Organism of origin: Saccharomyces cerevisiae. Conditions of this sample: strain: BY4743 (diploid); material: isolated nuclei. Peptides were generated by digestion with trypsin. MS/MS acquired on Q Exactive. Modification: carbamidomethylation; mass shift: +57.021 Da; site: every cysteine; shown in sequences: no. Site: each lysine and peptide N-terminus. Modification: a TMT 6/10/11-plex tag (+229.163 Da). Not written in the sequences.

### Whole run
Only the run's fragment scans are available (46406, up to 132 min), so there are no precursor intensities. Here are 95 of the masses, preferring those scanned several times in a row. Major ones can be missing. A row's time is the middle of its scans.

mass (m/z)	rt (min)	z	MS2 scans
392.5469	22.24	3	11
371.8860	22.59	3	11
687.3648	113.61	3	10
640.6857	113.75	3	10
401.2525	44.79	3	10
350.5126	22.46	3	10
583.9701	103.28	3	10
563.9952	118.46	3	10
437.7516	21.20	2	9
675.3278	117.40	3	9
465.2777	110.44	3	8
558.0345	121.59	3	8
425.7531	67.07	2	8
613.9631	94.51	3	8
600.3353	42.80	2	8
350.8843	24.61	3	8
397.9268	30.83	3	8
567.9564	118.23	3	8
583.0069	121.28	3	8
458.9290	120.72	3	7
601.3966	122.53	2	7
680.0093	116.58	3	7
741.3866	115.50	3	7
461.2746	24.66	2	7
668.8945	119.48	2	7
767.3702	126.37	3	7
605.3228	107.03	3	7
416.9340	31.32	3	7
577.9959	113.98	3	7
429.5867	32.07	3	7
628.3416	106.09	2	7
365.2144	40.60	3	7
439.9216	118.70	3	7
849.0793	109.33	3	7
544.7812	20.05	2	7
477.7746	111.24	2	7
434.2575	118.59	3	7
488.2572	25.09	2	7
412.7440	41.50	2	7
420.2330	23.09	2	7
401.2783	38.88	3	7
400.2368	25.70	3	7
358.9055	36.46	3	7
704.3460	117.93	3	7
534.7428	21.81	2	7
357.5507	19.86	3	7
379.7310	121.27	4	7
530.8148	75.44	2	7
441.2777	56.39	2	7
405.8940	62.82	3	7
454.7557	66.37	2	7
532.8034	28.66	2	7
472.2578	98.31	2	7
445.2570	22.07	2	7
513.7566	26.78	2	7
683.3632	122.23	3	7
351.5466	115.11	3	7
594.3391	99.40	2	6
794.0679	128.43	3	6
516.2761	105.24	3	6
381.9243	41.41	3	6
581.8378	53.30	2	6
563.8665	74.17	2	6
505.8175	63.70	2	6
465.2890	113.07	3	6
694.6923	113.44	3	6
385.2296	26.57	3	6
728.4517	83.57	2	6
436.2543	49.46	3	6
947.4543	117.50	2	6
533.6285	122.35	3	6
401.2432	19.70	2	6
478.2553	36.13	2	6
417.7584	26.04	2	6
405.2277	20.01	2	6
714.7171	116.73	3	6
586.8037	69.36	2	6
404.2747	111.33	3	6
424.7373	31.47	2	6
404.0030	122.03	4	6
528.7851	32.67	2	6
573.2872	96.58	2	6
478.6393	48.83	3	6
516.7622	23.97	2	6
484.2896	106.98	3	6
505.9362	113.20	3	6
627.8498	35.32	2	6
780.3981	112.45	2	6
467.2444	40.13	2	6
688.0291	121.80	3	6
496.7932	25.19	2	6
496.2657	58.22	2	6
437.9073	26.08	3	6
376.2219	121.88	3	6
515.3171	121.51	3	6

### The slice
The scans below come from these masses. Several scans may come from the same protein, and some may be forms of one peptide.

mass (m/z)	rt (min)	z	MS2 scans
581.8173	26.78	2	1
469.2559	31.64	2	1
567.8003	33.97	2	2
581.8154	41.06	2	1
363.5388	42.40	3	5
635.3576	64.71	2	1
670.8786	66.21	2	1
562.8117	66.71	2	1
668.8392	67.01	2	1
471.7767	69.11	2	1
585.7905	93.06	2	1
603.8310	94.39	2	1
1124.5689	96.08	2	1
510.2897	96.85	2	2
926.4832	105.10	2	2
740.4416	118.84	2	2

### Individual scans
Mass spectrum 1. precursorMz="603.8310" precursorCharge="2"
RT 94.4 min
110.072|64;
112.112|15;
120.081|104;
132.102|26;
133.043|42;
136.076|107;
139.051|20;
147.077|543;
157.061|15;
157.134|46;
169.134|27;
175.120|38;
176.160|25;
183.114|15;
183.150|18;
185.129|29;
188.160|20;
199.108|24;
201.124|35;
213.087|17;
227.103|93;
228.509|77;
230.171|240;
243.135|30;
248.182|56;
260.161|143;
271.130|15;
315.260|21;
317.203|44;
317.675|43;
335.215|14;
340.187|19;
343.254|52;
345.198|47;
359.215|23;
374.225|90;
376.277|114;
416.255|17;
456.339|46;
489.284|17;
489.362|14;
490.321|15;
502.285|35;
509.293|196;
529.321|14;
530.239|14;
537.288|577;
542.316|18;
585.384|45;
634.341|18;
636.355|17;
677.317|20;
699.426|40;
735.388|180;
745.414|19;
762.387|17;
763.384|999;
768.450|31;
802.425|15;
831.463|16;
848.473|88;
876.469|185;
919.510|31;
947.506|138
Best candidate: SGYPEIALQ
Reliability: 0.99
Competing matches: n/a
Fragment ions:
763.384  b5
537.288  b3
147.077  y1
230.171  intact tag
509.293  a3
876.469  b6
735.388  a5
260.161  y2
947.506  b7
136.076  Y immonium
227.103  int. PE
374.225  b2
848.473  a6
157.134  int. IA-CO
317.203  b1
919.510  a7
243.135  y2-NH3
185.129  int. IA
199.108  int. PE-CO
340.187  int. PEI
634.341  b4

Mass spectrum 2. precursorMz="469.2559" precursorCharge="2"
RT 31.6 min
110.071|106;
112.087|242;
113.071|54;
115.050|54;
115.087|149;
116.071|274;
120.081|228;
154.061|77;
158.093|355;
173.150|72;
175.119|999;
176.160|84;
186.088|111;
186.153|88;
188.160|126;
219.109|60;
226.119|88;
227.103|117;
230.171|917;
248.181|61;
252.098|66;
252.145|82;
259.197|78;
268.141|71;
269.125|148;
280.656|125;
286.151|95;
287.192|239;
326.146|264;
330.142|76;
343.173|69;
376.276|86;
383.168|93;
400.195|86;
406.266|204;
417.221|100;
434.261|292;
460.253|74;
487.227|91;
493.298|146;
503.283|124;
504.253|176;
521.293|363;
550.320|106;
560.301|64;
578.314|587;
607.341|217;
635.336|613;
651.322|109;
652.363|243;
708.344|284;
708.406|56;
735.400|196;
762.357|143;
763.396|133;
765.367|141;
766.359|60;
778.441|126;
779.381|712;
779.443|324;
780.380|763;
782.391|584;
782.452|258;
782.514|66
Best candidate: GFSGGQR
Reliability: 0.99
Competing matches: n/a
Fragment ions:
175.119  y1
230.171  intact tag
635.336  b5
578.314  b4
521.293  b3
158.093  y1-NH3
434.261  b2
112.087  R-NH3 immonium
287.192  b1
120.081  F immonium
607.341  a5
406.266  a2
735.400  a6
504.253  y5
493.298  a3
763.396  b6
503.283  b3-H2O
651.322  y6
550.320  a4
417.221  y4
286.151  y2-NH3
487.227  y5-NH3
400.195  y4-NH3
259.197  a1
330.142  int. SGGQ
460.253  p-H2O 2+
343.173  y3-NH3
560.301  b4-H2O

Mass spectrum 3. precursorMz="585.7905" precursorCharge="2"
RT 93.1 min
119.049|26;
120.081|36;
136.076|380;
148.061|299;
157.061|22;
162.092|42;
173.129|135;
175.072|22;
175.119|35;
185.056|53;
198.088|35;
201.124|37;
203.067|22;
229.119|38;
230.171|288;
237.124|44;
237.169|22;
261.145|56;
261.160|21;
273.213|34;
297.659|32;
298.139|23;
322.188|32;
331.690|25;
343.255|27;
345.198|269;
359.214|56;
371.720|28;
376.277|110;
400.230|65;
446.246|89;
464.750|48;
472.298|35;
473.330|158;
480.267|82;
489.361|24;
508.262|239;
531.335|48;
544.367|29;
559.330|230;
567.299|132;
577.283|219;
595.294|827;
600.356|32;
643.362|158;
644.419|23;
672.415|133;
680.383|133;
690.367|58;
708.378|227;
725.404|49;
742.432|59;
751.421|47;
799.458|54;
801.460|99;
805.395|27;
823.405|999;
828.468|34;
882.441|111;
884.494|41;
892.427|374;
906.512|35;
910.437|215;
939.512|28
Best candidate: DYSIDSIE
Reliability: 0.99
Competing matches: n/a
Fragment ions:
823.405  b5
595.294  b3
136.076  Y immonium
892.427  b6-H2O
148.061  y1
230.171  intact tag
345.198  b1
508.262  b2
708.378  b4
577.283  p-NH3 2+
910.437  b6
173.129  int. SI-CO
680.383  a4
567.299  a3
882.441  a6
480.267  a2
690.367  b4-H2O
261.145  y2
185.056  int. DS-H2O
229.119  int. ID
201.124  int. SI
805.395  b5-H2O
203.067  int. DS
175.072  int. DS-CO

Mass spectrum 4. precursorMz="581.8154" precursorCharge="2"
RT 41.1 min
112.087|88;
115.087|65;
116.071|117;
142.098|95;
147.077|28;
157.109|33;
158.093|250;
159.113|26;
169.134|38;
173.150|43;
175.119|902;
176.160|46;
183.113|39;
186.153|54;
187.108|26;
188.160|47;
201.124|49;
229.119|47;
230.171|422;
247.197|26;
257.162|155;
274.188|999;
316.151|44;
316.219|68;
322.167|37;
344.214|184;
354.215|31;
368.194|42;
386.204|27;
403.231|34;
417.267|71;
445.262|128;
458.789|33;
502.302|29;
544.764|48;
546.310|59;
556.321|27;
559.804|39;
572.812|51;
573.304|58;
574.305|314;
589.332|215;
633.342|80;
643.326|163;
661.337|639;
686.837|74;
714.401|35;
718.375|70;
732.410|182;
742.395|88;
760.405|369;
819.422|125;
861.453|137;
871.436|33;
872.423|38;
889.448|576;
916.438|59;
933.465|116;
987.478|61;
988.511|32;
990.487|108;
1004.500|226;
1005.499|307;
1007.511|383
Best candidate: NTESVEVR
Reliability: 0.99
Competing matches: n/a
Fragment ions:
274.188  y2
175.119  y1
661.337  b4
889.448  b6
230.171  intact tag
760.405  b5
574.305  b3
158.093  y1-NH3
589.332  y5
344.214  b1
732.410  a5
643.326  b4-H2O
257.162  y2-NH3
861.453  a6
445.262  b2
819.422  y7
742.395  b5-H2O
112.087  R-NH3 immonium
633.342  a4
417.267  a2
718.375  y6
316.219  a1
546.310  a3
573.304  p-NH3 2+
572.812  p-H2O 2+
201.124  int. VE-CO
229.119  int. VE
316.151  int. ESV
872.423  b6-NH3
403.231  y3
157.109  y1-H2O
871.436  b6-H2O
988.511  b7
502.302  y4
386.204  y3-NH3
187.108  int. SV
159.113  int. SV-CO

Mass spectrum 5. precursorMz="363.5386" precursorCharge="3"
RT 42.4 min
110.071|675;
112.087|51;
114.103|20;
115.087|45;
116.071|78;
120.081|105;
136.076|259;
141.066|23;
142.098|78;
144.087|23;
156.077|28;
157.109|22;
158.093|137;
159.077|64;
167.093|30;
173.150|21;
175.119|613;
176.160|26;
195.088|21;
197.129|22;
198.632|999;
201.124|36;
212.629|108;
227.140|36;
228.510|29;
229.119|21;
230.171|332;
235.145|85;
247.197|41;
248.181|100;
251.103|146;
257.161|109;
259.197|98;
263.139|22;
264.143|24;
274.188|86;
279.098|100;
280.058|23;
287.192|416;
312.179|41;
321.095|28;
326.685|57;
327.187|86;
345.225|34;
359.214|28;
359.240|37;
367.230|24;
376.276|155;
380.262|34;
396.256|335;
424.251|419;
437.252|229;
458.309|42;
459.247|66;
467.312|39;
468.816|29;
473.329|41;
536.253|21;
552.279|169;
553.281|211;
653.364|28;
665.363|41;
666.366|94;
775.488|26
Best candidate: GHLDYVR
Reliability: 0.99
Competing matches: n/a
Fragment ions:
110.071  H immonium
175.119  y1
424.251  b2
287.192  b1
396.256  a2
230.171  intact tag
136.076  Y immonium
437.252  y3
552.279  y4
251.103  int. DY-CO
158.093  y1-NH3
257.161  y2-NH3
212.629  b2 2+
279.098  int. DY
259.197  a1
274.188  y2
235.145  int. YV-CO
326.685  b4 2+
112.087  R-NH3 immonium
665.363  y5
201.124  int. LD-CO
263.139  int. YV
157.109  y1-H2O
229.119  int. LD

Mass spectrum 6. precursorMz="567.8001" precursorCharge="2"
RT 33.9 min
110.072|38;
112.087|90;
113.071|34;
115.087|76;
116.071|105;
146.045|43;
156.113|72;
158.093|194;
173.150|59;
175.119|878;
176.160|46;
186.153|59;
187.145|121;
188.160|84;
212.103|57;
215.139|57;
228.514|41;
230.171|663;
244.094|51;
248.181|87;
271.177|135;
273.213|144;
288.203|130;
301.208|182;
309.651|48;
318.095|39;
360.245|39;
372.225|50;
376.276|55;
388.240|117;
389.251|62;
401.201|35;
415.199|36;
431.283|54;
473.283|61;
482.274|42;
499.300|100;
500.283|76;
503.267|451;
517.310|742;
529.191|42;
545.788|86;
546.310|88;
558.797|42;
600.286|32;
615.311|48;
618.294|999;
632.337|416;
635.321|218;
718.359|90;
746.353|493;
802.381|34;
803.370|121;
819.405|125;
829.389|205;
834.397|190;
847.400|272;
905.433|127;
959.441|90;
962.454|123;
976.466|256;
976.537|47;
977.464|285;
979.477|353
Best candidate: ASDDQTIR
Reliability: 0.99
Competing matches: n/a
Fragment ions:
618.294  b4
175.119  y1
517.310  y4
230.171  intact tag
746.353  b5
503.267  b3
632.337  y5
847.400  b6
829.389  b6-H2O
158.093  y1-NH3
834.397  y7
301.208  b1
273.213  a1
271.177  y2-NH3
288.203  y2
819.405  a6
187.145  int. TI-CO
388.240  b2
499.300  y4-H2O
112.087  R-NH3 immonium
718.359  a5
500.283  y4-NH3
389.251  y3
215.139  int. TI
244.094  int. DQ
372.225  y3-NH3
615.311  y5-NH3
558.797  p-H2O 2+
360.245  a2
318.095  int. SDD
600.286  b4-H2O

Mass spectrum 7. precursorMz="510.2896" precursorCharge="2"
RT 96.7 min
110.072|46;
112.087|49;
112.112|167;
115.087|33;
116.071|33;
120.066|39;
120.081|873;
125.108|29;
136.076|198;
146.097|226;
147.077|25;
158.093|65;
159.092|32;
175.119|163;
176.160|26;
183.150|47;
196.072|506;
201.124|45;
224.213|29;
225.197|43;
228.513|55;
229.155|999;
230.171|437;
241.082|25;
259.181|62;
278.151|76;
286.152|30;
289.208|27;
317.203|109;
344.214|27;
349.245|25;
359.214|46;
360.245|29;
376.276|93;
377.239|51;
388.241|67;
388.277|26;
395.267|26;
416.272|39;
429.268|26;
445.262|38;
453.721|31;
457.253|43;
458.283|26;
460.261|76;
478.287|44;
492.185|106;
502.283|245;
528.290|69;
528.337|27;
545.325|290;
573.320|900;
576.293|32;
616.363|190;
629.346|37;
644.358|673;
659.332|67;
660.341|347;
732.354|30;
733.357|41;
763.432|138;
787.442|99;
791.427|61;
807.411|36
Best candidate: SAGGAAFPL
Reliability: 0.99
Competing matches: n/a
Fragment ions:
229.155  y2
573.320  b5
120.081  F immonium
644.358  b6
230.171  intact tag
545.325  a5
502.283  b4
616.363  a6
763.432  a7
317.203  b1
388.241  b2
791.427  b7
445.262  b3
360.245  a2
289.208  a1

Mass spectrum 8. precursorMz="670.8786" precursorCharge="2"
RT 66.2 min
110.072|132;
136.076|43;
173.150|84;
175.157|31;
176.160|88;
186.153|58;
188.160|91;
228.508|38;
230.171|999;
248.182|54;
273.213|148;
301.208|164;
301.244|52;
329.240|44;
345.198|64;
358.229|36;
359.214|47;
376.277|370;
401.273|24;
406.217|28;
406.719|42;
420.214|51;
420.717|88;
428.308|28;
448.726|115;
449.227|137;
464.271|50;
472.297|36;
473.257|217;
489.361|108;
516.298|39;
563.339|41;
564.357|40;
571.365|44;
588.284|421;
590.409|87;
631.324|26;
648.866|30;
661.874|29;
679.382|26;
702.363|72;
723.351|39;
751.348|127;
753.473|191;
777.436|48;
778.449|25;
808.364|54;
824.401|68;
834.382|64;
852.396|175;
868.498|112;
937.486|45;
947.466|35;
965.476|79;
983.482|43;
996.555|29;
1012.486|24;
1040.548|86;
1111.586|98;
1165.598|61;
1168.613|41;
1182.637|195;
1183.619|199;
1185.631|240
Best candidate: AGDDYTIK
Reliability: 0.99
Competing matches: n/a
Fragment ions:
230.171  intact tag
588.284  b4
376.277  y1
473.257  b3
753.473  y4
852.396  b6
301.208  b1
273.213  a1
751.348  b5
868.498  y5
489.361  y2
590.409  y3
1040.548  y7
965.476  b7
824.401  a6
834.382  b6-H2O
937.486  a7
136.076  Y immonium
723.351  a5
358.229  b2
947.466  b7-H2O
661.874  p-H2O 2+

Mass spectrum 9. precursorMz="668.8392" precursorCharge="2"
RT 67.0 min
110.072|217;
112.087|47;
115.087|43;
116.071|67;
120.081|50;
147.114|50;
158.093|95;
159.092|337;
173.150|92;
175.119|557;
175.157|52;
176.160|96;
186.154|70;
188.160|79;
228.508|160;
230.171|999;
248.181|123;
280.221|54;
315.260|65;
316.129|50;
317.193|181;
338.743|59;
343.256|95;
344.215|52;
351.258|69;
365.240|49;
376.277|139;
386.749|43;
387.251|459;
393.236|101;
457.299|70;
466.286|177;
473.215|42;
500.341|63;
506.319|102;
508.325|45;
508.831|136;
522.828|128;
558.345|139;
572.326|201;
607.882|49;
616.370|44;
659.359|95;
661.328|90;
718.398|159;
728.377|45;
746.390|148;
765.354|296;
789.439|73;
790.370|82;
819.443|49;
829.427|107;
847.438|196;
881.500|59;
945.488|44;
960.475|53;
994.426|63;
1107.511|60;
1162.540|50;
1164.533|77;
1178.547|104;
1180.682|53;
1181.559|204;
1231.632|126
Best candidate: LNDSSTWER
Reliability: 0.99
Competing matches: n/a
Fragment ions:
230.171  intact tag
175.119  y1
159.092  W immonium
765.354  y6
572.326  b3
847.438  b6
718.398  a5
746.390  b5
829.427  b6-H2O
158.093  y1-NH3
659.359  b4
343.256  b1
457.299  b2
315.260  a1
994.426  y8
819.443  a6
112.087  R-NH3 immonium
728.377  b5-H2O
473.215  y3-NH3

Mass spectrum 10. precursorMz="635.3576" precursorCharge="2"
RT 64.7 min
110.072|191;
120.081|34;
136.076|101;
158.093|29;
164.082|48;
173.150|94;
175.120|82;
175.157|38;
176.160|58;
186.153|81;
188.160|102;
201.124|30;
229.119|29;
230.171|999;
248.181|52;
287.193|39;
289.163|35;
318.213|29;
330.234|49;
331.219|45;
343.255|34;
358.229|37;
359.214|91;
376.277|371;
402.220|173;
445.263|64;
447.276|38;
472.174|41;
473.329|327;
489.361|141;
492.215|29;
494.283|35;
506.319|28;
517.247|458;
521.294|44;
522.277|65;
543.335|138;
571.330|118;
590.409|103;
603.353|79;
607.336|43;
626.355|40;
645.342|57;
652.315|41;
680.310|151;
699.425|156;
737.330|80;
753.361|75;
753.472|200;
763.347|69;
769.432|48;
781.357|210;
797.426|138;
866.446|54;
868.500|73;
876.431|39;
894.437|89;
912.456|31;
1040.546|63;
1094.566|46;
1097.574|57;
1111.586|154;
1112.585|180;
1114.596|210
Relative to scan 8, the neutral mass is about 71.04 Da lighter. Shared peaks include that scan's y1, y2, y3, y4 and y5. Shifted by that mass: that scan's b2 to 287.193 (b1 here), b3 to 402.220 (b2 here), b4 to 517.247 (b3 here), b5 to 680.310 (b4 here), b6 to 781.357 (b5 here).
Best candidate: GDDYTIK
Reliability: 0.99
Competing matches: n/a
Fragment ions:
230.171  intact tag
517.247  b3
376.277  y1
781.357  b5
753.472  y4
402.220  b2
680.310  b4
489.361  y2
590.409  y3
136.076  Y immonium
894.437  b6
753.361  a5
868.500  y5
763.347  b5-H2O
866.446  a6
652.315  a4
626.355  p-H2O 2+
287.193  b1
876.431  b6-H2O

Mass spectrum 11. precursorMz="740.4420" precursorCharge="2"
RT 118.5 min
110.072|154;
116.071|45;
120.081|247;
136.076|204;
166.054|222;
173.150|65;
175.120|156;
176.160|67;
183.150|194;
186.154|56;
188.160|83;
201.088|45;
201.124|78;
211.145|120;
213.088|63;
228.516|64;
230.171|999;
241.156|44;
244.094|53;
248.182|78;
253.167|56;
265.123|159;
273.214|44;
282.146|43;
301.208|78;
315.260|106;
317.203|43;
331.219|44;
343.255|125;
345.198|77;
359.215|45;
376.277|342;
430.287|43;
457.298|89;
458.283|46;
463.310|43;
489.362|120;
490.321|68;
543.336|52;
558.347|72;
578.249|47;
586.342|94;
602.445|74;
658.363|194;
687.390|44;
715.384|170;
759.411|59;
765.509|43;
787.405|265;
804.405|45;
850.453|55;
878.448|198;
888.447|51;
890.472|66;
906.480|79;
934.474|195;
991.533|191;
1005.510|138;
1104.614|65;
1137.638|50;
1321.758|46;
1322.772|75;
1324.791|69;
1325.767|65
Best candidate: LNEEYLIK
Reliability: 0.99
Competing matches: n/a
Fragment ions:
230.171  intact tag
376.277  y1
136.076  Y immonium
878.448  b5
991.533  b6
715.384  b4
343.255  b1
489.362  y2
315.260  a1
586.342  b3
457.298  b2
602.445  y3
558.347  a3
1104.614  b7
850.453  a5
1137.638  y7
687.390  a4
765.509  y4

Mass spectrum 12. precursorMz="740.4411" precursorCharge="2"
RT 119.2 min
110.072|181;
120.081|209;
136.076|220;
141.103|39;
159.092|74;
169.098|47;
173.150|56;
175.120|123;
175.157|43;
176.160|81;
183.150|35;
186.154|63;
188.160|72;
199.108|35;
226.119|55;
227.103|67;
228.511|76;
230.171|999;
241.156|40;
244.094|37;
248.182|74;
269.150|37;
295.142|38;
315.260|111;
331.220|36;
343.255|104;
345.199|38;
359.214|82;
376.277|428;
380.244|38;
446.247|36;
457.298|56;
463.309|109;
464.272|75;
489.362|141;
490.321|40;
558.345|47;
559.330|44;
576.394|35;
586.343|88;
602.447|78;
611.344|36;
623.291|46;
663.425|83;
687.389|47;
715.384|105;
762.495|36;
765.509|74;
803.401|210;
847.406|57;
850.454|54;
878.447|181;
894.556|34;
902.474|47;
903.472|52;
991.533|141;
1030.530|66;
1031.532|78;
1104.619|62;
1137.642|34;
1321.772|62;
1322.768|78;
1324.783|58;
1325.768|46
Same precursor as scan 11. Recurring here: that scan's b5, b6, b7, y1, y2, y3, y4 and y7.
Best candidate: LNEEYLIK
Reliability: 0.99
Competing matches: n/a
Fragment ions:
230.171  intact tag
376.277  y1
136.076  Y immonium
878.447  b5
991.533  b6
489.362  y2
315.260  a1
715.384  b4
343.255  b1
586.343  b3
602.447  y3
765.509  y4
1104.619  b7
457.298  b2
850.454  a5
558.345  a3
687.389  a4
894.556  y5
1137.642  y7

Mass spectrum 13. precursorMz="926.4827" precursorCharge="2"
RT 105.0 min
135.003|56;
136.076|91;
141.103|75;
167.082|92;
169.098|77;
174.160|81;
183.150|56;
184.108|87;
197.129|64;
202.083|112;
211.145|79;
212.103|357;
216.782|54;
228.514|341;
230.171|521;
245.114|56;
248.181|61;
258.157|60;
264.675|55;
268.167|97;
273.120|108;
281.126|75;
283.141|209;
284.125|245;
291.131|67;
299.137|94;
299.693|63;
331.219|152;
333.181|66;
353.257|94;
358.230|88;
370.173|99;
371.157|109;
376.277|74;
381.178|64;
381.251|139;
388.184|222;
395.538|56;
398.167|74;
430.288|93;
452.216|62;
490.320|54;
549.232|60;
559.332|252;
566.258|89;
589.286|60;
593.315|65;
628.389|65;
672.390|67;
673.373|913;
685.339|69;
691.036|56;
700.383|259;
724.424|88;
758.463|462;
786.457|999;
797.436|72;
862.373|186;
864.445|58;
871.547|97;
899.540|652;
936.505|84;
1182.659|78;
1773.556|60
Best candidate: TVENLIPADPANPNSA
Reliability: 0.99
Competing matches: n/a
Fragment ions:
786.457  b5
673.373  b4
899.540  b6
230.171  intact tag
758.463  a5
559.332  b3
284.125  int. PAD
388.184  y4
283.141  int. PAN
331.219  b1
371.157  y4-NH3
273.120  y3-H2O
370.173  y4-H2O
871.547  a6
299.137  int. PNS
430.288  b2
566.258  int. PADPAN
1182.659  b9
281.126  int. PNS-H2O
398.167  int. DPAN
291.131  y3
381.178  int. PADP
452.216  int. PADPA

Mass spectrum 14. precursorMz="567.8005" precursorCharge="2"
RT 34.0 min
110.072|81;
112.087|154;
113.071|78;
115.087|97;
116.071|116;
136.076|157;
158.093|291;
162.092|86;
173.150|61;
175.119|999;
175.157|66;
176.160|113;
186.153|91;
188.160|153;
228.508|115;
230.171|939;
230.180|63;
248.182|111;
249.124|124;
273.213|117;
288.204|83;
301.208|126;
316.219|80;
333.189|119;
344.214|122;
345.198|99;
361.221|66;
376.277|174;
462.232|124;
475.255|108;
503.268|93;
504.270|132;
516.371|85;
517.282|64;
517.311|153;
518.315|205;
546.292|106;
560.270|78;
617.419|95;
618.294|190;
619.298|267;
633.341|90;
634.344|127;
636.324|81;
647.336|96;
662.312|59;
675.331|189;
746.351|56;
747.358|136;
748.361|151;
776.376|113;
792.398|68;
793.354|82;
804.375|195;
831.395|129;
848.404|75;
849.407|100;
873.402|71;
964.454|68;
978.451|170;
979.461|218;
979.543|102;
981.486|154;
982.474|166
The same precursor as scan 6 and at about the same time. The peaks in common include that scan's b1, b3, b4, b5, y1, y2 and y4.
Best candidate: ASDDQTIR
Reliability: 0.99
Competing matches: n/a
Fragment ions:
175.119  y1
230.171  intact tag
158.093  y1-NH3
618.294  b4
112.087  R-NH3 immonium
517.311  y4
301.208  b1
273.213  a1
503.268  b3
288.204  y2
746.351  b5

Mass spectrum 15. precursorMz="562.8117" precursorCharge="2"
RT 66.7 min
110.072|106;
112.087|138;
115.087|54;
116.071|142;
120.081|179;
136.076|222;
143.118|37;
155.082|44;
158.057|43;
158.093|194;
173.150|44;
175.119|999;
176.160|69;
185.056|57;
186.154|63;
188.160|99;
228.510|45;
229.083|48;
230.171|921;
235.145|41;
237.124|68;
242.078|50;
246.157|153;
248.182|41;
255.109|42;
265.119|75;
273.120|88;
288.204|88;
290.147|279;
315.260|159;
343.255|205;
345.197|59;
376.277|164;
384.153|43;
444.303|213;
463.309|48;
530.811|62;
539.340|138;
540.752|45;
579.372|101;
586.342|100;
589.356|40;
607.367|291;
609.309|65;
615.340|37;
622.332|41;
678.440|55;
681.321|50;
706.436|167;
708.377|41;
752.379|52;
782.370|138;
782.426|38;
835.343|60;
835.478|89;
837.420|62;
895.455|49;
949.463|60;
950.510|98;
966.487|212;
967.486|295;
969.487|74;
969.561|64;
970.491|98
Best candidate: LTYVEDR
Reliability: 0.95
Competing matches: n/a
Fragment ions:
175.119  y1
230.171  intact tag
607.367  b3
290.147  y2
136.076  Y immonium
444.303  b2
343.255  b1
158.093  y1-NH3
706.436  b4
315.260  a1
112.087  R-NH3 immonium
782.370  y6
579.372  a3
950.510  b6
835.478  b5
273.120  y2-NH3
265.119  int. TY
237.124  int. TY-CO
678.440  a4
681.321  y5
589.356  b3-H2O

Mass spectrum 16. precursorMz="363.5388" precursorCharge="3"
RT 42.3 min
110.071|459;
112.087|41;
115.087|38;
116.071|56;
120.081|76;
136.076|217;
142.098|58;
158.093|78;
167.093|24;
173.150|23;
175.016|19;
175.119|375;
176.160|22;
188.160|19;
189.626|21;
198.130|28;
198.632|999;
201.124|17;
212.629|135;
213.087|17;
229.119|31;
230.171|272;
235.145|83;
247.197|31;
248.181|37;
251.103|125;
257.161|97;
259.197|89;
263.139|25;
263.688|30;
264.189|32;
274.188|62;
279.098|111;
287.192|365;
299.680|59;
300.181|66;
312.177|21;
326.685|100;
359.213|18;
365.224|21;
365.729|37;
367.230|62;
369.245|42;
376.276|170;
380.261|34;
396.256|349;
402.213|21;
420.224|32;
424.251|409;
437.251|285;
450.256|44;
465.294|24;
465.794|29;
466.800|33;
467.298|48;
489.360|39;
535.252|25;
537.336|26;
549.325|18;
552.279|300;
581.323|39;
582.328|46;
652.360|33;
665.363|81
The same precursor as scan 5 and at about the same time. Shared peaks include scan 5's b2, b2 2+, b4 2+, y1, y2, y3, y4 and y5.
Best candidate: GHLDYVR
Reliability: 0.99
Competing matches: n/a
Fragment ions:
110.071  H immonium
424.251  b2
175.119  y1
287.192  b1
396.256  a2
552.279  y4
437.251  y3
230.171  intact tag
136.076  Y immonium
212.629  b2 2+
251.103  int. DY-CO
279.098  int. DY
326.685  b4 2+
257.161  y2-NH3
259.197  a1
235.145  int. YV-CO
665.363  y5
158.093  y1-NH3
274.188  y2
112.087  R-NH3 immonium
652.360  b4
420.224  y3-NH3
229.119  int. LD
537.336  b3
535.252  y4-NH3
263.139  int. YV
201.124  int. LD-CO

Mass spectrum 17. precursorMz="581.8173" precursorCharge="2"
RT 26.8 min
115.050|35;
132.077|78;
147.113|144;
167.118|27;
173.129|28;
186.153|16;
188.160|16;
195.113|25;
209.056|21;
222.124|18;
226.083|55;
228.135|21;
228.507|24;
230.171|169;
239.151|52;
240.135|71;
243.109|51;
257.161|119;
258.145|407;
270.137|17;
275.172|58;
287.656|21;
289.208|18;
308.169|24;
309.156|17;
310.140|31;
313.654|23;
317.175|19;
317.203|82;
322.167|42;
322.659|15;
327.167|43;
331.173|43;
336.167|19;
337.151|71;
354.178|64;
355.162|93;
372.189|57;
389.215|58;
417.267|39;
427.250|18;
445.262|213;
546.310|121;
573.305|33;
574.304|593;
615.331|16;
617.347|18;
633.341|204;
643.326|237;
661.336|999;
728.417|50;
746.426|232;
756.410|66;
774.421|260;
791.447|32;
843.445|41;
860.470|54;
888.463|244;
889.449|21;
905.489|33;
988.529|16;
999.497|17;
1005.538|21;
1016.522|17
Same precursor as scan 4, but 14 min earlier. Shared peaks include scan 4's b2, b3, b4 and b6.
Best candidate: NTESVEVR
Reliability: 0.85
Competing matches: n/a
Fragment ions:
661.336  b4
574.304  b3
643.326  b4-H2O
445.262  b2
633.341  a4
230.171  intact tag
546.310  a3
257.161  y2-NH3
417.267  a2
573.305  p-NH3 2+
889.449  b6
427.250  b2-H2O

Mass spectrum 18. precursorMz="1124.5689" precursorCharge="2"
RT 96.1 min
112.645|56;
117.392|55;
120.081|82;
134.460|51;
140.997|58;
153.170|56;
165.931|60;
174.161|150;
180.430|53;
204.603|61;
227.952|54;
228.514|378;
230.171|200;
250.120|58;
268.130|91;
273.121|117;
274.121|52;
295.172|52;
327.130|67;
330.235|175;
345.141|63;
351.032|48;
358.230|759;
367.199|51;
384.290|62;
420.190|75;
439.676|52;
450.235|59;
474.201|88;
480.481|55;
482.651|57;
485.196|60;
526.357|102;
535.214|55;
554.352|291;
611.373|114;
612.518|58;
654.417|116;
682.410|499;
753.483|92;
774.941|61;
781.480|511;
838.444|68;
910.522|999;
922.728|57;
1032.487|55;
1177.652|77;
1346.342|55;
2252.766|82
Best candidate: QPVGAVEPTSVTQDTGNFAT
Reliability: 0.85
Competing matches: n/a
Fragment ions:
910.522  b7
358.230  b1
781.480  b6
682.410  b5
554.352  b3
230.171  intact tag
330.235  a1
273.121  int. TGN
654.417  a5
611.373  b4
526.357  a3
753.483  a6
120.081  F immonium
1177.652  b10-H2O
420.190  int. TGNF
327.130  int. TQD-H2O
345.141  int. TQD

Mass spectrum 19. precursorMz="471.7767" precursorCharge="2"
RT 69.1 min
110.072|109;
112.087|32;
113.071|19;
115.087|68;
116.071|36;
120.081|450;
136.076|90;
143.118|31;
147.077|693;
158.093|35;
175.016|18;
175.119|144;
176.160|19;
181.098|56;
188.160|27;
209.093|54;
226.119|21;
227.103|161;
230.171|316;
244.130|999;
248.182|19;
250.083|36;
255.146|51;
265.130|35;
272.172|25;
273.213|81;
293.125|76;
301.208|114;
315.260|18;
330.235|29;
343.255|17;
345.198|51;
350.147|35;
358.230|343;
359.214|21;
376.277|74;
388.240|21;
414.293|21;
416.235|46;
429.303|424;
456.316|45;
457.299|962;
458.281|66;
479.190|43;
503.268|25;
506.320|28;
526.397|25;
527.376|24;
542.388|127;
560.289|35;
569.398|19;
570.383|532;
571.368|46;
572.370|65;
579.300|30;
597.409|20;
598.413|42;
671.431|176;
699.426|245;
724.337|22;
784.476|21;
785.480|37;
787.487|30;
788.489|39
Best candidate: AGVLEPQ
Reliability: 0.98
Competing matches: n/a
Fragment ions:
244.130  y2
457.299  b3
147.077  y1
570.383  b4
429.303  a3
358.230  b2
230.171  intact tag
699.426  b5
671.431  a5
227.103  y2-NH3
542.388  a4
301.208  b1
273.213  a1
330.235  a2
226.119  y2-H2O

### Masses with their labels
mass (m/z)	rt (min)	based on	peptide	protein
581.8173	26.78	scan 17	NTESVEVR	COP1
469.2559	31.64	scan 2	GFSGGQR	ACC1 (or a close relative)
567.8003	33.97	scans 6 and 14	ASDDQTIR	COP1
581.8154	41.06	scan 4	NTESVEVR	COP1
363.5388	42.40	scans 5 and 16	GHLDYVR	COP1
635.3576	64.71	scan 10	GDDYTIK	COP1
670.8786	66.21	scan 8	AGDDYTIK	COP1
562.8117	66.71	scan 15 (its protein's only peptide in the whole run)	LTYVEDR	RSM25 (rests on one peptide)
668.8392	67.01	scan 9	LNDSSTWER	COP1
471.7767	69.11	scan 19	AGVLEPQ	ACC1
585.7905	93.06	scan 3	DYSIDSIE	TPO3
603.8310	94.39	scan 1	SGYPEIALQ	COP1
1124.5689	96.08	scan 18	QPVGAVEPTSVTQDTGNFAT	COP1
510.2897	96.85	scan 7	SAGGAAFPL	TPO3 (or a close relative)
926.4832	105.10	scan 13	TVENLIPADPANPNSA	ACC1
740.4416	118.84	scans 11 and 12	LNEEYLIK	ACC1

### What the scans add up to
- Scans 1, 4, 5, 6, 8, 9, 10, 14, 16, 17 and 18: 8 peptides of Coatomer subunit alpha (COP1, P53622). These scans cover residues 71-78, 93-99, 113-120, 402-421, 434-441, 636-644 and 672-680 of its 1201 residues.
- Scans 2, 11, 12, 13 and 19: 4 peptides of Acetyl-CoA carboxylase (ACC1, Q00955). These scans cover residues 1898-1913, 1955-1961, 2022-2028 and 2130-2137 of its 2233 residues. 1 of the peptides could also come from a close relative.
- Scans 3 and 7: 2 peptides of Polyamine transporter 3 (TPO3, Q06451). These scans cover residues 560-568 and 615-622 of its 622 residues. 1 of the peptides could also come from a close relative.